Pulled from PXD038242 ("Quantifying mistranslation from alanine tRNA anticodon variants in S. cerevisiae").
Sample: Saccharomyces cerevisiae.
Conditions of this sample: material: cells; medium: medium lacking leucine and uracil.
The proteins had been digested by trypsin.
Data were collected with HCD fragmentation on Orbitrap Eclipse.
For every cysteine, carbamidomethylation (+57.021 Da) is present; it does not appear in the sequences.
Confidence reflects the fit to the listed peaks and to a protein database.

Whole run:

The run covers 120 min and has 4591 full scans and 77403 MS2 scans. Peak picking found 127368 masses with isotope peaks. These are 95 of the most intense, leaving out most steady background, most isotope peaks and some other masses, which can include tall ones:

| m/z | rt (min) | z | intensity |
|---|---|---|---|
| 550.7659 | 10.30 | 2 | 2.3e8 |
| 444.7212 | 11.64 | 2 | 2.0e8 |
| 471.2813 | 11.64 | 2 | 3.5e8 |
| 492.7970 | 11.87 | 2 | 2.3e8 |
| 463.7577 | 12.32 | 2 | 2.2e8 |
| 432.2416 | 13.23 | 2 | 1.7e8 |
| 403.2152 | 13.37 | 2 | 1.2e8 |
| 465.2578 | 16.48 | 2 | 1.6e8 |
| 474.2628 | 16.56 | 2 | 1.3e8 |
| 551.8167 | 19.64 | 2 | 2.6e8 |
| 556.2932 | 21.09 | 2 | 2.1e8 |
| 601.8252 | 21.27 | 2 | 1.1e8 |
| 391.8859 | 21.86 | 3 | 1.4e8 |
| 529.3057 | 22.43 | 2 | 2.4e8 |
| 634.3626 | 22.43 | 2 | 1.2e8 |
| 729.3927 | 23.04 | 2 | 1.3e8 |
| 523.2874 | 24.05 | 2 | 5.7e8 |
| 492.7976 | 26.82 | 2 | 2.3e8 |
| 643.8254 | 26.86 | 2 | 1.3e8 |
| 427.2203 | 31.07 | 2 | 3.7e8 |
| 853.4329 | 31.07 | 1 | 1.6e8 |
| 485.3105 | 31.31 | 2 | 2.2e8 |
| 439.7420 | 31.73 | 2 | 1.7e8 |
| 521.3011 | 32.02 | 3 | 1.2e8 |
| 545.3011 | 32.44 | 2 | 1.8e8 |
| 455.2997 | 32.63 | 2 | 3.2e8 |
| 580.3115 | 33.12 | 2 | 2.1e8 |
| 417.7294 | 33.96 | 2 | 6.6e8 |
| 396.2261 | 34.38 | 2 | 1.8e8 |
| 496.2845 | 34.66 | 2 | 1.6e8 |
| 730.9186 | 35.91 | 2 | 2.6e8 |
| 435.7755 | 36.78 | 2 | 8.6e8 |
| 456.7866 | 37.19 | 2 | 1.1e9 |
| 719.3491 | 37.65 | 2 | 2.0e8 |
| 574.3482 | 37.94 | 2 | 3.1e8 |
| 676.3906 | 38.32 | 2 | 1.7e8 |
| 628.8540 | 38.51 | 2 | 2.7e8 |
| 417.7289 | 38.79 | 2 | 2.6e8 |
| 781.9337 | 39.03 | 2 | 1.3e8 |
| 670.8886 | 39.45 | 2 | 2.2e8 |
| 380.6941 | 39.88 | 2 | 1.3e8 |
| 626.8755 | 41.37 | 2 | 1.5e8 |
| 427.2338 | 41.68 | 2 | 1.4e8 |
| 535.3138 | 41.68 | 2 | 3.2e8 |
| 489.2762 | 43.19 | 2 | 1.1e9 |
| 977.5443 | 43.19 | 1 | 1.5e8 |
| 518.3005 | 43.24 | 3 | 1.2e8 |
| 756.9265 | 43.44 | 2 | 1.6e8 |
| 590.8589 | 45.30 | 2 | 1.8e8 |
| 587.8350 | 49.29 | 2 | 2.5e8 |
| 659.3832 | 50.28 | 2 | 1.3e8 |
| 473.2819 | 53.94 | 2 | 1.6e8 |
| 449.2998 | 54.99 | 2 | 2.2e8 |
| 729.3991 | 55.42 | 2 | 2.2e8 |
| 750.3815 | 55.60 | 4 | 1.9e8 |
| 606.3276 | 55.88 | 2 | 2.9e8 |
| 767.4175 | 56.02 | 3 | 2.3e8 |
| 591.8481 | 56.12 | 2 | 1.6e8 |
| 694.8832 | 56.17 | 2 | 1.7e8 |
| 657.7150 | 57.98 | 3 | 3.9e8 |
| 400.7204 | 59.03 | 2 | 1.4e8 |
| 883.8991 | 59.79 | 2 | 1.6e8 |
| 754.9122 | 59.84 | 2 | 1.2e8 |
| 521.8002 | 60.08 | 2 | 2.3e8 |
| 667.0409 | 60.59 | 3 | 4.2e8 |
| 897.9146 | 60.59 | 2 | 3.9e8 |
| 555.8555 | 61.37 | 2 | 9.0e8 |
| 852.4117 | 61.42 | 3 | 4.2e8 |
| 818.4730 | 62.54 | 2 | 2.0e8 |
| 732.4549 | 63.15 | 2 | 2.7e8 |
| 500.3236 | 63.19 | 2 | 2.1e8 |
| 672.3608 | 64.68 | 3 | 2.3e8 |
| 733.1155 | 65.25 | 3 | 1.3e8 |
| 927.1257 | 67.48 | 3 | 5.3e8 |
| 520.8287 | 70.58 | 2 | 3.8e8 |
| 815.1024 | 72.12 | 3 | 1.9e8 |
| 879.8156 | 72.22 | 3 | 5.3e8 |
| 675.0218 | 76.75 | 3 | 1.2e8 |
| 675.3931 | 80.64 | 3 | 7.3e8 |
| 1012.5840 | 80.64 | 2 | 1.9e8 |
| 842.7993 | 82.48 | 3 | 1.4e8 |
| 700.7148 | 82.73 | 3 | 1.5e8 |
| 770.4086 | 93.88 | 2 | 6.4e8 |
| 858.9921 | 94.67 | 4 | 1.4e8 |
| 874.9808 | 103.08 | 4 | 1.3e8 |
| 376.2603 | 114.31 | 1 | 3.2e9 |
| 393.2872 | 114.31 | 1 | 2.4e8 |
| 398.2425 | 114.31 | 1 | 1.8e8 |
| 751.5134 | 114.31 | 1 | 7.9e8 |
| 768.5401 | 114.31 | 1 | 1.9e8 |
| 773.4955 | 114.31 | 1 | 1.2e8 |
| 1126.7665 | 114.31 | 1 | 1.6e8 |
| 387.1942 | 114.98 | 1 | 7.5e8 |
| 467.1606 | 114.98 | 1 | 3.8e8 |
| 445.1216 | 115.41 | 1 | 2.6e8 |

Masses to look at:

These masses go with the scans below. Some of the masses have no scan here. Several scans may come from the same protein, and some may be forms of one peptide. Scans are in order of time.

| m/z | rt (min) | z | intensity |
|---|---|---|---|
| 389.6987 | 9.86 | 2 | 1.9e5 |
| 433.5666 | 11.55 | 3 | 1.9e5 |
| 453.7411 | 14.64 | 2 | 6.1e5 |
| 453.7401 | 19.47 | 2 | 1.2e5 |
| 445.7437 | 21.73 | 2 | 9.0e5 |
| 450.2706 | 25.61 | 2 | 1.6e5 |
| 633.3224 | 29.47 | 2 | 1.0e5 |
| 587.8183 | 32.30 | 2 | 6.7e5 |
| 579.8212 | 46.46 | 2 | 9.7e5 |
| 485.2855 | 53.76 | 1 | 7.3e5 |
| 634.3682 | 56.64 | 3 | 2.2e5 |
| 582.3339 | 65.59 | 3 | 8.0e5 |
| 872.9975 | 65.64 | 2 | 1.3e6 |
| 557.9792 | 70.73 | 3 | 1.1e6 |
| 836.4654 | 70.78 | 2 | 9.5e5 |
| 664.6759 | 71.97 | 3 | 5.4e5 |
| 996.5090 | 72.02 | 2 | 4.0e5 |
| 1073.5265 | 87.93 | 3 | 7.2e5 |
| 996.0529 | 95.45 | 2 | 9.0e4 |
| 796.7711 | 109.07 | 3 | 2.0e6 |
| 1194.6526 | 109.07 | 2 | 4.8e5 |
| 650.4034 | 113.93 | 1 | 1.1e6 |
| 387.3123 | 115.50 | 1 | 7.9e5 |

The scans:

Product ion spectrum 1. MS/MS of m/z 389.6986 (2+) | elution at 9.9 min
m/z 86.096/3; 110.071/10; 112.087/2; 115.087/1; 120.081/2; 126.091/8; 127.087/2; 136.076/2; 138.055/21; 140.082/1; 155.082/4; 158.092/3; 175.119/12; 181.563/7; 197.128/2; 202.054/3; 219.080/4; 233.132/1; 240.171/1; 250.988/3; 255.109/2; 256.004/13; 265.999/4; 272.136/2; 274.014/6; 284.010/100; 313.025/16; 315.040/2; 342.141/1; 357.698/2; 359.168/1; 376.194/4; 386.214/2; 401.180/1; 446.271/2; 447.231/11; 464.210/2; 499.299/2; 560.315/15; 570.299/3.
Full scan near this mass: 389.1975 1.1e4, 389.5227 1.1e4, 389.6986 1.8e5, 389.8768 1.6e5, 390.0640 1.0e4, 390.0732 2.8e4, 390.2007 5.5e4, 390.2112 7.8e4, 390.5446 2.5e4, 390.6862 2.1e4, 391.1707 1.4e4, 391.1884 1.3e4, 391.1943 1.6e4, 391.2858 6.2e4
Assigned peaks: 175.119 y1 +R | 376.194 y3 +SN | 447.231 y4 +A | 560.315 y5 +L | 219.080 b2 +AM[Oxidation] | 158.092 y1-NH3 | 272.136 y2-NH3 | 359.168 y3-NH3 | 155.082 b2-CH4SO | 357.698 parent-CH4SO²⁺ | 86.096 immonium L/I | 112.087 immonium R-NH3
Leading candidate: AM[Oxidation]LASNR, very high
Protein: Protein transport protein SEC61 (SEC61, P32915)

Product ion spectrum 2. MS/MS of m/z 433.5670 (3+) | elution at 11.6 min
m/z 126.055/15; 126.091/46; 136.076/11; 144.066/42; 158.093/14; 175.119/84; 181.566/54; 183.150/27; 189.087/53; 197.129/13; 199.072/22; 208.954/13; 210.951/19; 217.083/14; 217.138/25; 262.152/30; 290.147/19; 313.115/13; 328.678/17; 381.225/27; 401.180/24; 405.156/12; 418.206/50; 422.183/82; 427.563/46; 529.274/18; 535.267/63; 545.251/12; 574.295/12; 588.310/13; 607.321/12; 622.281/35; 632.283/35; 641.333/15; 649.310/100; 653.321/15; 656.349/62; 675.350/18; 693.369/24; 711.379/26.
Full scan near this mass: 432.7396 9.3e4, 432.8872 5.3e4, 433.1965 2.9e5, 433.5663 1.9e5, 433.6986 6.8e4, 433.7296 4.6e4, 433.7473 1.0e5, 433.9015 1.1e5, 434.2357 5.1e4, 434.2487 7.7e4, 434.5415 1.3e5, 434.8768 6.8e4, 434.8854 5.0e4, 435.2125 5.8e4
Assigned peaks: 175.119 y1 +R | 290.147 y2 +D | 418.206 y3 +Q | 588.310 y4 +K[Acetyl] | 675.350 y5 +S | 529.274 y8²⁺ +RPE | 711.379 b6 | 158.093 y1-NH3 | 401.180 y3-NH3 | 381.225 b3-NH3 | 607.321 b5-NH3 | 693.369 b6-H2O | 427.563 parent-H2O³⁺ | 126.091 immonium K(ac)-NH3
Leading candidate: QIRPESK[Acetyl]QDR, very high
Protein: Protein transport protein SEC61 (SEC61, P32915)

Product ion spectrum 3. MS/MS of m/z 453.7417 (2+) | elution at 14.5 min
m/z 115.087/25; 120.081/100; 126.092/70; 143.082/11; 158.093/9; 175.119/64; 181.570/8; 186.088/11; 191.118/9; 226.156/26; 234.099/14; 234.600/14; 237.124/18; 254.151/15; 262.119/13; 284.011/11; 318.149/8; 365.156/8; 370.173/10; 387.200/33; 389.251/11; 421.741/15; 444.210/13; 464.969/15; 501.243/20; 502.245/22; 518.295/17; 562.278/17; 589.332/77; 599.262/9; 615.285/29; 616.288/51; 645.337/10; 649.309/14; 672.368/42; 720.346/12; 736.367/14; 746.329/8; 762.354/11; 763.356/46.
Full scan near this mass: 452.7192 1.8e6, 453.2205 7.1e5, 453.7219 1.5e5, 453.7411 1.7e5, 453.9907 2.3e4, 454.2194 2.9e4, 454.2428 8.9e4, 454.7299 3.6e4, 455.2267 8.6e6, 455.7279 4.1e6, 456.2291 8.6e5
Assigned peaks: 175.119 y1 +R | 389.251 y3 +TL | 518.295 y4 +E | 589.332 y5 +A | 736.367 y6 +M[Oxidation] | 318.149 b2 +K[Acetyl]M[Oxidation] | 158.093 y1-NH3 | 672.368 y6-CH4SO | 254.151 b2-CH4SO | 421.741 parent-CH4SO²⁺ | 126.092 immonium K(ac)-NH3
Leading candidate: K[Acetyl]M[Oxidation]AETLR, very high
Protein: Translation initiation factor eIF2B subunit delta (GCD2, P12754)
Probable second peptide in the scan: AAFNNPDR/2 at m/z 452.72, with 143.082 b2 | 387.200 y3 | 501.243 y4 | 615.285 b6 | 762.354 y6

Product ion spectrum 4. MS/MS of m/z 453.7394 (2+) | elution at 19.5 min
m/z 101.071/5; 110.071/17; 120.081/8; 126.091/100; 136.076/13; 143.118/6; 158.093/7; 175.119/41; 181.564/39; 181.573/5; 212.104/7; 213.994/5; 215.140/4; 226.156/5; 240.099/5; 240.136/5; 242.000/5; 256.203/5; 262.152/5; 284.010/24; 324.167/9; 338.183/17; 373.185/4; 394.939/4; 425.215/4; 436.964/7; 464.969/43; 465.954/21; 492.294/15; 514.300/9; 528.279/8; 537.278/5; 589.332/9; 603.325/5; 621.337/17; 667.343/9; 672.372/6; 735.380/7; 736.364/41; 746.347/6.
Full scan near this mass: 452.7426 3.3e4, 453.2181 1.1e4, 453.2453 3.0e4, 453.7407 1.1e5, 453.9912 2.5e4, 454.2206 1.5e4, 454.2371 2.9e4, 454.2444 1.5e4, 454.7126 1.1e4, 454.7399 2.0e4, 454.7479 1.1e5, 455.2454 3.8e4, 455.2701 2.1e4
Same precursor as scan 3, but 5 min later. The peaks in common include that scan's y1, y5 and y6.
Assigned peaks: 175.119 y1 +R | 589.332 y5 | 736.364 y6 +M[Oxidation] | 158.093 y1-NH3 | 672.372 y6-CH4SO | 143.118 a1 | 126.091 immonium K(ac)-NH3
Leading candidate: K[Acetyl]M[Oxidation]AETLR, high
Protein: Translation initiation factor eIF2B subunit delta (GCD2, P12754)

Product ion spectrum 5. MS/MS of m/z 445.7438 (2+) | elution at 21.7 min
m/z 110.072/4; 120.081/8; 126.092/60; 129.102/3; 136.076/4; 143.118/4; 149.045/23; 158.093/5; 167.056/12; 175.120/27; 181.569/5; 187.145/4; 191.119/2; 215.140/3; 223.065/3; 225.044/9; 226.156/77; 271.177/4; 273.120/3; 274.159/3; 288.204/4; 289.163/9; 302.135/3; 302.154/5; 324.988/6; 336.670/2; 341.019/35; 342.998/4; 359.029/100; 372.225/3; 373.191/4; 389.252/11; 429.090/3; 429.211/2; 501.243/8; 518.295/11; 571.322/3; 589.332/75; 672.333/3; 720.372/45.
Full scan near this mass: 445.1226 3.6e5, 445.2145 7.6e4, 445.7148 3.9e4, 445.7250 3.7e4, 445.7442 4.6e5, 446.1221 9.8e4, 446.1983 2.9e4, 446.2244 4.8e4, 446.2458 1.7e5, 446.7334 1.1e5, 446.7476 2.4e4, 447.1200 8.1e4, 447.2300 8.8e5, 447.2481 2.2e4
Compared with scan 4, the neutral mass is about 15.99 Da lighter. Shared peaks include that scan's y1 and y5. Moved by the same mass: scan 4's y6 to 720.372.
Assigned peaks: 175.120 y1 +R | 288.204 y2 +L | 389.252 y3 +T | 518.295 y4 +E | 589.332 y5 +A | 720.372 y6 +M | 302.154 b2 +K[Acetyl]M | 373.191 b3 +A | 158.093 y1-NH3 | 271.177 y2-NH3 | 372.225 y3-NH3 | 571.322 y5-H2O | 143.118 a1 | 274.159 a2 | 302.135 internal AET | 126.092 immonium K(ac)-NH3
Leading candidate: K[Acetyl]MAETLR, very high
Protein: Translation initiation factor eIF2B subunit delta (GCD2, P12754)

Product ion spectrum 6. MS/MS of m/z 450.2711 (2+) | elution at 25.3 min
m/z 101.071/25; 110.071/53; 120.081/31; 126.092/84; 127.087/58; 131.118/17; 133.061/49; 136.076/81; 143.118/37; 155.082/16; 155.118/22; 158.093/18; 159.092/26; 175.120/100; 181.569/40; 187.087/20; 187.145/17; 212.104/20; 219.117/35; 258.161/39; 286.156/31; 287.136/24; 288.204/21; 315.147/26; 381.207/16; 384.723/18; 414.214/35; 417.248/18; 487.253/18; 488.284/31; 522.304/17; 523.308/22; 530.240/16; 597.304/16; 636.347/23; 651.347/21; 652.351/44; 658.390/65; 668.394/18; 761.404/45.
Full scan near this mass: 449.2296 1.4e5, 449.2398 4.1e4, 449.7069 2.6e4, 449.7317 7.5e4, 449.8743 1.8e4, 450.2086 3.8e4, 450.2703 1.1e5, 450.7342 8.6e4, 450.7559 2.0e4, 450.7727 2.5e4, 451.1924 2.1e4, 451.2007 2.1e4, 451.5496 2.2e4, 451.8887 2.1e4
Assigned peaks: 175.120 y1 +R | 288.204 y2 +L | 417.248 y3 +E | 488.284 y4 +A | 658.390 y5 +K[Acetyl] | 158.093 y1-NH3 | 384.723 y6-H2O²⁺ | 101.071 immonium Q | 126.092 immonium K(ac)-NH3 | 143.118 immonium K(ac)
Leading candidate: LQK[Acetyl]AELR, very high
Protein: Small ribosomal subunit protein mS26 (PET123, P17558)

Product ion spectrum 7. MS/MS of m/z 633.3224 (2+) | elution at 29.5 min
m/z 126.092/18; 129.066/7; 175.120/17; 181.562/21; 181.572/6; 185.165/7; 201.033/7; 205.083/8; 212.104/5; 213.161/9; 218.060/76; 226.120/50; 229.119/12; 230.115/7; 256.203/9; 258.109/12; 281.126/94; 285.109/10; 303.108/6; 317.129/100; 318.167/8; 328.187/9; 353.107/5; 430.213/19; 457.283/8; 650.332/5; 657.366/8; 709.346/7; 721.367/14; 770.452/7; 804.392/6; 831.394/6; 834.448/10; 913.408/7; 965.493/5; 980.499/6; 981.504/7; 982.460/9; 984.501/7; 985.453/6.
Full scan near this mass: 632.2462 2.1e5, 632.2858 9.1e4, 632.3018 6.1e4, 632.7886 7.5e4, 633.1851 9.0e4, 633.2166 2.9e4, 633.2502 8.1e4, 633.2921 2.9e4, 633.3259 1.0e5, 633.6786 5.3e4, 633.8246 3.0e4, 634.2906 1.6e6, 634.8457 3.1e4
Assigned peaks: 175.120 y1 +R | 650.332 y5 | 721.367 y6 +A | 834.448 y7 +L | 965.493 y8 +M | 129.066 b2 +AG | 230.115 b3 +T | 657.366 y6-CH4SO | 770.452 y7-CH4SO | 212.104 b3-H2O | 126.092 immonium K(ac)-NH3
Leading candidate: AGTAMLAM[Oxidation]SAK[Acetyl]R, high
Protein: Translation initiation factor eIF2B subunit delta (GCD2, P12754)

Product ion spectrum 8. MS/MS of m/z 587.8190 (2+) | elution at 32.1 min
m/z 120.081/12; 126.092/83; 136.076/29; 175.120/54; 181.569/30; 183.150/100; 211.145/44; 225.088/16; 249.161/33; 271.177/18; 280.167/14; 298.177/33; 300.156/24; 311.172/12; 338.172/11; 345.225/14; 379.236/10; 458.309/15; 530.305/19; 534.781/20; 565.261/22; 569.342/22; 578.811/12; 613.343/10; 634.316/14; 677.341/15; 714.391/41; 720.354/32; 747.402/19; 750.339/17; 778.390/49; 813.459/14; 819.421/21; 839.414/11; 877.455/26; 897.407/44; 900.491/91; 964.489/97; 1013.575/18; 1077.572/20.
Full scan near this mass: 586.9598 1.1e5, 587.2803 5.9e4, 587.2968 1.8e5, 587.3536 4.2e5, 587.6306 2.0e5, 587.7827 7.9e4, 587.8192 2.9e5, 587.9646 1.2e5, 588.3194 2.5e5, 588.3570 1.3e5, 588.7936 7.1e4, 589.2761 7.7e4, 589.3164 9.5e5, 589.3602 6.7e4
Assigned peaks: 175.120 y1 +R | 530.305 y5 | 677.341 y6 +M[Oxidation] | 778.390 y7 +T | 877.455 y8 +V | 964.489 y9 +S | 1077.572 y10 +L | 211.145 b2 +PL | 298.177 b3 +S | 271.177 y2-NH3 | 613.343 y6-CH4SO | 714.391 y7-CH4SO | 813.459 y8-CH4SO | 900.491 y9-CH4SO | 1013.575 y10-CH4SO | 280.167 b3-H2O | 379.236 b4-H2O | 183.150 a2 | 578.811 parent-H2O²⁺
Leading candidate: PLSVTM[Oxidation]GNAIR, very high
Protein: Translation initiation factor eIF2B subunit delta (GCD2, P12754)

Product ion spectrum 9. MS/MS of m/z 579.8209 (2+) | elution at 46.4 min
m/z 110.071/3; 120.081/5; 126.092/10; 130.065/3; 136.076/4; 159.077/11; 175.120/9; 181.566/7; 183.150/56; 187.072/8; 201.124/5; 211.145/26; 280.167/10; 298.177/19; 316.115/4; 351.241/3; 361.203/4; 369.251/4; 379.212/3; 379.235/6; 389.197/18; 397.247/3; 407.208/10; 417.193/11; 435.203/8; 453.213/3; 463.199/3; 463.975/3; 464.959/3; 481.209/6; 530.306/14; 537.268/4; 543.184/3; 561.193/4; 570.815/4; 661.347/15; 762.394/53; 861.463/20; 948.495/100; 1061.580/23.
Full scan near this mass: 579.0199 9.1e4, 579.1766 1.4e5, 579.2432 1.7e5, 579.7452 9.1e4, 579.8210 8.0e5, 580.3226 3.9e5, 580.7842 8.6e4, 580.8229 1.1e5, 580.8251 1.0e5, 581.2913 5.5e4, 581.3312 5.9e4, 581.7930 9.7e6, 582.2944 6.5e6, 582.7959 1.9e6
Compared with scan 8, the neutral mass is about 16.00 Da lighter. The peaks in common include that scan's b2, b3, y1 and y5. Moved by the same mass: that scan's y6 to 661.347, y7 to 762.394, y8 to 861.463, y9 to 948.495, y10 to 1061.580.
Assigned peaks: 175.120 y1 +R | 530.306 y5 | 661.347 y6 +M | 762.394 y7 +T | 861.463 y8 +V | 948.495 y9 +S | 1061.580 y10 +L | 211.145 b2 +PL | 298.177 b3 +S | 397.247 b4 +V | 280.167 b3-H2O | 379.235 b4-H2O | 183.150 a2 | 369.251 a4 | 570.815 parent-H2O²⁺ | 201.124 internal LS
Leading candidate: PLSVTMGNAIR, very high
Protein: Translation initiation factor eIF2B subunit delta (GCD2, P12754)

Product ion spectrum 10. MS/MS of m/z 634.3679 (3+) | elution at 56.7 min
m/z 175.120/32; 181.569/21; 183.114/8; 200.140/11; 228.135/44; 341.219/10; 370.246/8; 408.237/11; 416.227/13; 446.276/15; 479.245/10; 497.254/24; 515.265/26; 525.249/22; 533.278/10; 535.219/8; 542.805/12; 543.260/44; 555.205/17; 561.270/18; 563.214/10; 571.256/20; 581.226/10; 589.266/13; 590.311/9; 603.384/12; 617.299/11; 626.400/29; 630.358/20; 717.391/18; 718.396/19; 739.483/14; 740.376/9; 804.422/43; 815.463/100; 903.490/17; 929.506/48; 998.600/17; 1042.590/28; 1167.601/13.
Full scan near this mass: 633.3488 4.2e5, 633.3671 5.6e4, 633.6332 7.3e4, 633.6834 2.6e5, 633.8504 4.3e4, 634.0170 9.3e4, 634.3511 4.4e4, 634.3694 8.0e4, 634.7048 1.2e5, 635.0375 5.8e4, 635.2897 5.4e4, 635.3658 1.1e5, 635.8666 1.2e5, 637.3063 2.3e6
Assigned peaks: 175.120 y1 +R | 630.358 y5 | 717.391 y6 +S | 804.422 y7 +S | 903.490 y8 +V | 626.400 b6 | 739.483 b7 +L | 370.246 b7²⁺ | 998.600 b10 +TSA
Leading candidate: RATILALTSAVSSPK[Acetyl]TSR, high
Protein: Translation initiation factor eIF2B subunit delta (GCD2, P12754)

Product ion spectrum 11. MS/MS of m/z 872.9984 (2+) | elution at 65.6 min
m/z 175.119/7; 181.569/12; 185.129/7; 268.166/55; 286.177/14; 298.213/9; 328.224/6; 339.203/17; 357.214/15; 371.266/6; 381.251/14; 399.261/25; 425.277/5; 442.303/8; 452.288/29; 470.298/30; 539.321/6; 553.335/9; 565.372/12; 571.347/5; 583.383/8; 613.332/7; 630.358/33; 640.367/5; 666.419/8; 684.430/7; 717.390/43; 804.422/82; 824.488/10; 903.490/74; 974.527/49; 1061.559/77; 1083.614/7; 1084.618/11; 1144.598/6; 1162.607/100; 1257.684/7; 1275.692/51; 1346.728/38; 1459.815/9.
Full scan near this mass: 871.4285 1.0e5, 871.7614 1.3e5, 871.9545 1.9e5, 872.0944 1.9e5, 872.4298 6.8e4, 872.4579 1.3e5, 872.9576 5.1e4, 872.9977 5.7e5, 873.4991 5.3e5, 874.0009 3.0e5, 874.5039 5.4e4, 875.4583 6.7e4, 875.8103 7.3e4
Compared with scan 10, this peptide measures about 156.10 Da lighter. Recurring here: scan 10's y1, y5, y6, y7 and y8. Shifted by that mass: that scan's b6 to 470.298 (b5 here), b7 to 583.383 (b6 here).
Assigned peaks: 175.119 y1 +R | 630.358 y5 | 717.390 y6 +S | 804.422 y7 +S | 903.490 y8 +V | 974.527 y9 +A | 1061.559 y10 +S | 1162.607 y11 +T | 1275.692 y12 +L | 1346.728 y13 +A | 1459.815 y14 +L | 286.177 b3 +ATI | 399.261 b4 +L | 470.298 b5 +A | 583.383 b6 +L | 684.430 b7 +T | 613.332 y5-NH3 | 1144.598 y11-H2O | 1257.684 y12-H2O | 268.166 b3-H2O | 381.251 b4-H2O | 452.288 b5-H2O | 565.372 b6-H2O | 666.419 b7-H2O | 824.488 b9-H2O | 371.266 a4 | 442.303 a5 | 185.129 internal LA | 298.213 internal ILA | 328.224 internal TIL
Leading candidate: ATILALTSAVSSPK[Acetyl]TSR, very high
Protein: Translation initiation factor eIF2B subunit delta (GCD2, P12754)

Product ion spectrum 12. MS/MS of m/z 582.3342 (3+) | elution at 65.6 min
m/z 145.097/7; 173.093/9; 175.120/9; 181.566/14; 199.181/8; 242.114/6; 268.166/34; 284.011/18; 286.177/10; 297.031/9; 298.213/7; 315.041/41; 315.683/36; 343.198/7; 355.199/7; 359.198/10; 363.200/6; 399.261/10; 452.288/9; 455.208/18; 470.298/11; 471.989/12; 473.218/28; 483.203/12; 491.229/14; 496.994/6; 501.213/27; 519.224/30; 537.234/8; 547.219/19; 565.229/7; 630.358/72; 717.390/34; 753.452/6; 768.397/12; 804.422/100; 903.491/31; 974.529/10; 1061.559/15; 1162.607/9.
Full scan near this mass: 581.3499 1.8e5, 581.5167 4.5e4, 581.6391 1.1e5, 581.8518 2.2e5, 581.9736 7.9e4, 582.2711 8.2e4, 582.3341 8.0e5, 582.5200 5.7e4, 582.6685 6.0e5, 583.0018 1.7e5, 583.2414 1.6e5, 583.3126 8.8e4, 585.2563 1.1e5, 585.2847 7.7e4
Same neutral mass as scan 11, in a different charge state and at about the same time. Recurring here: scan 11's y1, y5, y6, y7, y8, y9, y10 and y11.
Assigned peaks: 175.120 y1 +R | 363.200 y3 +TS | 630.358 y5 +PK[Acetyl] | 315.683 y5²⁺ | 717.390 y6 +S | 359.198 y6²⁺ | 804.422 y7 +S | 903.491 y8 +V | 974.529 y9 +A | 1061.559 y10 +S | 1162.607 y11 +T | 173.093 b2 +AT | 286.177 b3 +I | 399.261 b4 +L | 470.298 b5 +A | 268.166 b3-H2O | 452.288 b5-H2O | 753.452 b8-H2O | 145.097 a2 | 298.213 internal ILA | 355.199 internal SPK[Acetyl]
Leading candidate: ATILALTSAVSSPK[Acetyl]TSR, very high
Protein: Translation initiation factor eIF2B subunit delta (GCD2, P12754)

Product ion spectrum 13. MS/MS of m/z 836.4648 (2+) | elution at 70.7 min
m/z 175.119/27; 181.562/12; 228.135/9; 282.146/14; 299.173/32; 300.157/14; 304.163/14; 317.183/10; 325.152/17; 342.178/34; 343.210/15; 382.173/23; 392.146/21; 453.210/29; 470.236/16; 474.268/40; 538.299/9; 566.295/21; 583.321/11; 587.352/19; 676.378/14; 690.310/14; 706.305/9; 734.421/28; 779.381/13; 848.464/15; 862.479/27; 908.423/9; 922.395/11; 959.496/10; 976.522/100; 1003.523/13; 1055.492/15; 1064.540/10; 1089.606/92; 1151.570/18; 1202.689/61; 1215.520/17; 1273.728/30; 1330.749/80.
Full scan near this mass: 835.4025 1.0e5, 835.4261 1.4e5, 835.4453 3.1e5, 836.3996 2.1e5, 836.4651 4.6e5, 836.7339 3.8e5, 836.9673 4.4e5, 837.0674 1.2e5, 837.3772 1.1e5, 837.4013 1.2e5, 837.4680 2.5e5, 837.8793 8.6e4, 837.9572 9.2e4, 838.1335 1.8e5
Assigned peaks: 175.119 y1 +R | 304.163 y2 +E | 474.268 y3 +K[Acetyl] | 587.352 y4 +I | 734.421 y5 +F | 862.479 y6 +Q | 976.522 y7 +N | 1089.606 y8 +L | 1202.689 y9 +L | 1273.728 y10 +A | 1330.749 y11 +G | 342.178 b3 +GNK[Acetyl] | 470.236 b5 +GA | 583.321 b6 +L | 959.496 y7-NH3 | 325.152 b3-NH3 | 382.173 b4-NH3 | 453.210 b5-NH3 | 566.295 b6-NH3 | 676.378 b12-NH3²⁺ | 228.135 internal K[Acetyl]G | 282.146 internal K[Acetyl]E-H2O | 299.173 internal K[Acetyl]GA | 300.157 internal K[Acetyl]E
Leading candidate: GNK[Acetyl]GALLNQFIK[Acetyl]ER, high
Protein: Translation initiation factor eIF2B subunit delta (GCD2, P12754)

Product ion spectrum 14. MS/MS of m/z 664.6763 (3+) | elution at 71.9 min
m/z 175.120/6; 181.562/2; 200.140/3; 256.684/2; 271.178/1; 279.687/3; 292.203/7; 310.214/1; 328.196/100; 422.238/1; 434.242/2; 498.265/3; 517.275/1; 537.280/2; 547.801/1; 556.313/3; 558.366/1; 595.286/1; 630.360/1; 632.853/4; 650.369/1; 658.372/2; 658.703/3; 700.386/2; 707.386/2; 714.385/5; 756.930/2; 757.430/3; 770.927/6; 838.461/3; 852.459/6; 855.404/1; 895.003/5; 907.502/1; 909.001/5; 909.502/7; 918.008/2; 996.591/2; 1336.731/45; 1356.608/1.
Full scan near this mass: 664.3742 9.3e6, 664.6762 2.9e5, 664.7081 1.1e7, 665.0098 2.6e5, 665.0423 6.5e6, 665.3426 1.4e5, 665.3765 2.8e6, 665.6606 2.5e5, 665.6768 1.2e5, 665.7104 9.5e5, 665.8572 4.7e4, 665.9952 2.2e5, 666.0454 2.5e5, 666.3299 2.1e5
Assigned peaks: 175.120 y1 +R | 537.280 y4 +FSQ | 707.386 y5 +K[Acetyl] | 907.502 y7 +SL | 1356.608 y10 +CCE | 200.140 a2
Leading candidate: NIPVLVCCESLK[Acetyl]FSQR, high
Protein: Translation initiation factor eIF2B subunit delta (GCD2, P12754)

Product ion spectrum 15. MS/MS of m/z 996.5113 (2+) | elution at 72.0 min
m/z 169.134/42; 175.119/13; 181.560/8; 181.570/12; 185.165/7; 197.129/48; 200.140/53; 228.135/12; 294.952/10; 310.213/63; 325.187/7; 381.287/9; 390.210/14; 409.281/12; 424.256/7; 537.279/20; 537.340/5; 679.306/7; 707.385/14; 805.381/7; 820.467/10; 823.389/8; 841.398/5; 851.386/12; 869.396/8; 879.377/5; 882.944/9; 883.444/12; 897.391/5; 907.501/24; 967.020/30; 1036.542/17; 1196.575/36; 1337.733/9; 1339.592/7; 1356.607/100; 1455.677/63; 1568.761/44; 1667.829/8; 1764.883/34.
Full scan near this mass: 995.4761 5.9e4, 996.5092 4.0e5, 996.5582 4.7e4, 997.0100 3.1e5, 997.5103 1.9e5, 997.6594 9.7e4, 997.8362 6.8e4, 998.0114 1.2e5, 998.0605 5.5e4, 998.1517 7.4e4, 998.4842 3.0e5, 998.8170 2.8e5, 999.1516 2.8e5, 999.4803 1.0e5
The same neutral mass as scan 14, in a different charge state and at about the same time. Recurring here: that scan's y1, y4, y5, y7 and y10.
Assigned peaks: 175.119 y1 +R | 390.210 y3 +SQ | 537.279 y4 +F | 707.385 y5 +K[Acetyl] | 820.467 y6 +L | 907.501 y7 +S | 1036.542 y8 +E | 1196.575 y9 +C | 1356.607 y10 +C | 1455.677 y11 +V | 1568.761 y12 +L | 1667.829 y13 +V | 1764.883 y14 +P | 882.944 y14²⁺ | 228.135 b2 +NI | 325.187 b3 +P | 424.256 b4 +V | 537.340 b5 +L | 200.140 a2 | 169.134 internal PV-CO | 197.129 internal PV | 310.213 internal IPV | 409.281 internal PVLV | 883.444 y14²⁺ isotope
Leading candidate: NIPVLVCCESLK[Acetyl]FSQR, very high
Protein: Translation initiation factor eIF2B subunit delta (GCD2, P12754)

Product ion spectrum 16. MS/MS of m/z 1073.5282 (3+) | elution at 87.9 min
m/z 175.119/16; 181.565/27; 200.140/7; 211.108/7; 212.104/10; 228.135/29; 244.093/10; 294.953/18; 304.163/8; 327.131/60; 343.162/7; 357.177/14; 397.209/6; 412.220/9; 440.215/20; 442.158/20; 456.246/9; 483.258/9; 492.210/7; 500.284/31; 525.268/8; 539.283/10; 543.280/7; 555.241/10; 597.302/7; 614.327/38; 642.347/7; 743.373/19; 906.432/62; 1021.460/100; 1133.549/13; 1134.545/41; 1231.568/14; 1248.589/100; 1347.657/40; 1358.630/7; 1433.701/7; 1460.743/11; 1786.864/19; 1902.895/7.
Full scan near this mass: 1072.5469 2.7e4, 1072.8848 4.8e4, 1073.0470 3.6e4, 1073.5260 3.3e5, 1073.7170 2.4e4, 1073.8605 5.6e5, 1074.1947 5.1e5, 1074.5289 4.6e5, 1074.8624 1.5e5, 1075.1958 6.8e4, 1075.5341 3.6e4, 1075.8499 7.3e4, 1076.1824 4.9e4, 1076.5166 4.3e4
Assigned peaks: 175.119 y1 +R | 304.163 y2 +E | 500.284 y4 +PV | 614.327 y5 +N | 743.373 y6 +E | 906.432 y7 +Y | 1021.460 y8 +D | 1134.545 y9 +I | 1248.589 y10 +N | 1347.657 y11 +V | 1460.743 y12 +L | 1786.864 y15 +PND | 228.135 b2 +VQ | 456.246 b4 +LD | 543.280 b5 +S | 642.347 b6 +V | 1133.549 b10 | 483.258 y4-NH3 | 597.302 y5-NH3 | 1231.568 y10-NH3 | 211.108 b2-NH3 | 525.268 b5-H2O | 200.140 a2 | 212.104 internal PN | 244.093 internal NE | 327.131 internal DPN | 343.162 internal NDL | 357.177 internal QLD | 397.209 internal LADP | 440.215 internal PNDL | 442.158 internal DPND | 492.210 internal TFNE | 539.283 internal PNDLV
Leading candidate: VQLDSVTFNELADPNDLVNIDYENPVER, very high
Protein: Translation initiation factor eIF2B subunit delta (GCD2, P12754)

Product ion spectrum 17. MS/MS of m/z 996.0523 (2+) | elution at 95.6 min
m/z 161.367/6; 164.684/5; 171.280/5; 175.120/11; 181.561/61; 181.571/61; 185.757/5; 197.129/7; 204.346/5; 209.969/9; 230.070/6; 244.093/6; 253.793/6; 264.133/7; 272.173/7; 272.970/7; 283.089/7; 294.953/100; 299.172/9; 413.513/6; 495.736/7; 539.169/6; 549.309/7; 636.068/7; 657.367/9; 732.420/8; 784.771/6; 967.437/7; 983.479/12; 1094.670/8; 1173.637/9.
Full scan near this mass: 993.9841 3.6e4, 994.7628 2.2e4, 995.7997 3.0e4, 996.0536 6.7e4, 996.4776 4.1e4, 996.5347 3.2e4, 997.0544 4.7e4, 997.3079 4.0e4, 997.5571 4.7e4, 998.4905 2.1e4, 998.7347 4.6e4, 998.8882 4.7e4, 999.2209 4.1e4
Assigned peaks: none
Leading candidate: none found

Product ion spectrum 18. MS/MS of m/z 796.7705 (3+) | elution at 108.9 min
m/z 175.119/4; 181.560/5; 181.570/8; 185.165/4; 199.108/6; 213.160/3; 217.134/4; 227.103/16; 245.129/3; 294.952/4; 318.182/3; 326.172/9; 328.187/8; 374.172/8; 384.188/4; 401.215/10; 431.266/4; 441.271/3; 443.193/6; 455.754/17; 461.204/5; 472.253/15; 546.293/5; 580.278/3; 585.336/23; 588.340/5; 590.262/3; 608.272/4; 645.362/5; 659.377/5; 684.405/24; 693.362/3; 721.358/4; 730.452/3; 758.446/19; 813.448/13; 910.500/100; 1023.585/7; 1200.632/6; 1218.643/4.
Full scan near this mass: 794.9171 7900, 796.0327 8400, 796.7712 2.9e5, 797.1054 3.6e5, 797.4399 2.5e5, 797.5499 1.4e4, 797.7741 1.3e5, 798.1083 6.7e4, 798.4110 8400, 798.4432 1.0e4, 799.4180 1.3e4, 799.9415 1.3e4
Assigned peaks: 175.119 y1 +R | 401.215 y3 +PE | 472.253 y4 +A | 585.336 y5 +I | 684.405 y6 +V | 813.448 y7 +E | 910.500 y8 +P | 455.754 y8²⁺ | 1023.585 y9 +L | 213.160 b2 +VL | 328.187 b3 +D | 441.271 b4 +L | 588.340 b5 +F | 758.446 b6 +K[Acetyl] | 1218.643 b10 | 384.188 y3-NH3 | 1200.632 b10-H2O | 185.165 a2 | 730.452 a6 | 199.108 internal PE-CO | 217.134 internal PF-CO | 227.103 internal PE | 245.129 internal PF | 318.182 internal FK[Acetyl] | 326.172 internal PEV | 374.172 internal PFE | 431.266 internal LFK[Acetyl] | 461.204 internal PFES | 546.293 internal DLFK[Acetyl] | 608.272 internal PFESF | 721.358 internal PFESFL
Leading candidate: VLDLFK[Acetyl]PFESFLPEVIAPER, very high
Protein: Protein transport protein SEC61 (SEC61, P32915)

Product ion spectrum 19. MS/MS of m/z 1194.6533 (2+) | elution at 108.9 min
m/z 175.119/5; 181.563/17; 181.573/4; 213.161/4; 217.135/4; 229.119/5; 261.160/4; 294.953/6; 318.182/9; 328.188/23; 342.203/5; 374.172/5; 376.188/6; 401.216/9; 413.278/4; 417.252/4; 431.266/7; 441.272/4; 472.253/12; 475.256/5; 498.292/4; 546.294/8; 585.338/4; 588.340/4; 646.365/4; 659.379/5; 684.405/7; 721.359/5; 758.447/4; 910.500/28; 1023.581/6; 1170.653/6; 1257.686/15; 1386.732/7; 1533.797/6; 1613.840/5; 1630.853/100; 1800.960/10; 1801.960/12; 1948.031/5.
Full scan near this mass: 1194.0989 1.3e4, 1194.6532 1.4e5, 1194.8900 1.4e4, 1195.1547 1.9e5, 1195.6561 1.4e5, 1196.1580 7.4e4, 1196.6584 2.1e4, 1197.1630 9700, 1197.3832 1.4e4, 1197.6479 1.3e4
The same neutral mass as scan 18, at another charge and at about the same time. Shared peaks include that scan's b6, y1, y3, y4, y5, y6, y8 and y9.
Assigned peaks: 175.119 y1 +R | 401.216 y3 +PE | 472.253 y4 +A | 585.338 y5 +I | 684.405 y6 +V | 910.500 y8 +PE | 1023.581 y9 +L | 1170.653 y10 +F | 1257.686 y11 +S | 1386.732 y12 +E | 1533.797 y13 +F | 1630.853 y14 +P | 1800.960 y15 +K[Acetyl] | 1948.031 y16 +F | 213.161 b2 +VL | 328.188 b3 +D | 441.272 b4 +L | 588.340 b5 +F | 758.447 b6 +K[Acetyl] | 1613.840 y14-NH3 | 413.278 a4 | 229.119 internal LD | 261.160 internal LF | 318.182 internal FK[Acetyl] | 342.203 internal LDL | 374.172 internal PFE | 376.188 internal DLF | 431.266 internal LFK[Acetyl] | 546.294 internal DLFK[Acetyl] | 721.359 internal PFESFL | 1801.960 y15 isotope
Leading candidate: VLDLFK[Acetyl]PFESFLPEVIAPER, very high
Protein: Protein transport protein SEC61 (SEC61, P32915)

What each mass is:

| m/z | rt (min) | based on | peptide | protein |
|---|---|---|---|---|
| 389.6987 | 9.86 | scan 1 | AM[Oxidation]LASNR | SEC61 |
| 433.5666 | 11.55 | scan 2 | QIRPESK[Acetyl]QDR | SEC61 |
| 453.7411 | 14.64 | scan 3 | K[Acetyl]M[Oxidation]AETLR | GCD2 |
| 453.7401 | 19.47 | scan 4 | K[Acetyl]M[Oxidation]AETLR | GCD2 |
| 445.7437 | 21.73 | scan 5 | K[Acetyl]MAETLR | GCD2 |
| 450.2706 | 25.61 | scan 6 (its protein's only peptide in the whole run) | LQK[Acetyl]AELR | PET123 (rests on one peptide) |
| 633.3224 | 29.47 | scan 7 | AGTAMLAM[Oxidation]SAK[Acetyl]R | GCD2 |
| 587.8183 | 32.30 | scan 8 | PLSVTM[Oxidation]GNAIR | GCD2 |
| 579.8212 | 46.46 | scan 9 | PLSVTMGNAIR | GCD2 |
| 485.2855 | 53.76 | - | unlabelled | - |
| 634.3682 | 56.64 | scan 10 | RATILALTSAVSSPK[Acetyl]TSR | GCD2 |
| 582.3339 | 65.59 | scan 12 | ATILALTSAVSSPK[Acetyl]TSR | GCD2 |
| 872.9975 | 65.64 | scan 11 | ATILALTSAVSSPK[Acetyl]TSR | GCD2 |
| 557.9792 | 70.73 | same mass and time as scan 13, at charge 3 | GNK[Acetyl]GALLNQFIK[Acetyl]ER | GCD2 |
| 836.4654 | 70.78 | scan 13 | GNK[Acetyl]GALLNQFIK[Acetyl]ER | GCD2 |
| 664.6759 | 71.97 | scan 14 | NIPVLVCCESLK[Acetyl]FSQR | GCD2 |
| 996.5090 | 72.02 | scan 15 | NIPVLVCCESLK[Acetyl]FSQR | GCD2 |
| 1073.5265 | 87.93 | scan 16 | VQLDSVTFNELADPNDLVNIDYENPVER | GCD2 |
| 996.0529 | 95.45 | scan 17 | unlabelled | - |
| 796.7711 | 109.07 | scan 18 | VLDLFK[Acetyl]PFESFLPEVIAPER | SEC61 |
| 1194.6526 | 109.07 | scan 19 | VLDLFK[Acetyl]PFESFLPEVIAPER | SEC61 |
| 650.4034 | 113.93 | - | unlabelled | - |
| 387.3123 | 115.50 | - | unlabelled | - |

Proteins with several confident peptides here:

- Scans 1, 2, 18 and 19: 3 peptides of Protein transport protein SEC61 (SEC61, P32915). These scans cover residues 6-25, 68-74 and 102-111 of its 480 residues.
- Scans 3, 4, 5, 7, 8, 9, 10, 11, 12, 13, 14, 15 and 16: 8 peptides of Translation initiation factor eIF2B subunit delta (GCD2, P12754). These scans cover residues 119-136, 335-345, 439-445, 487-498, 500-543 and 545-558 of its 651 residues.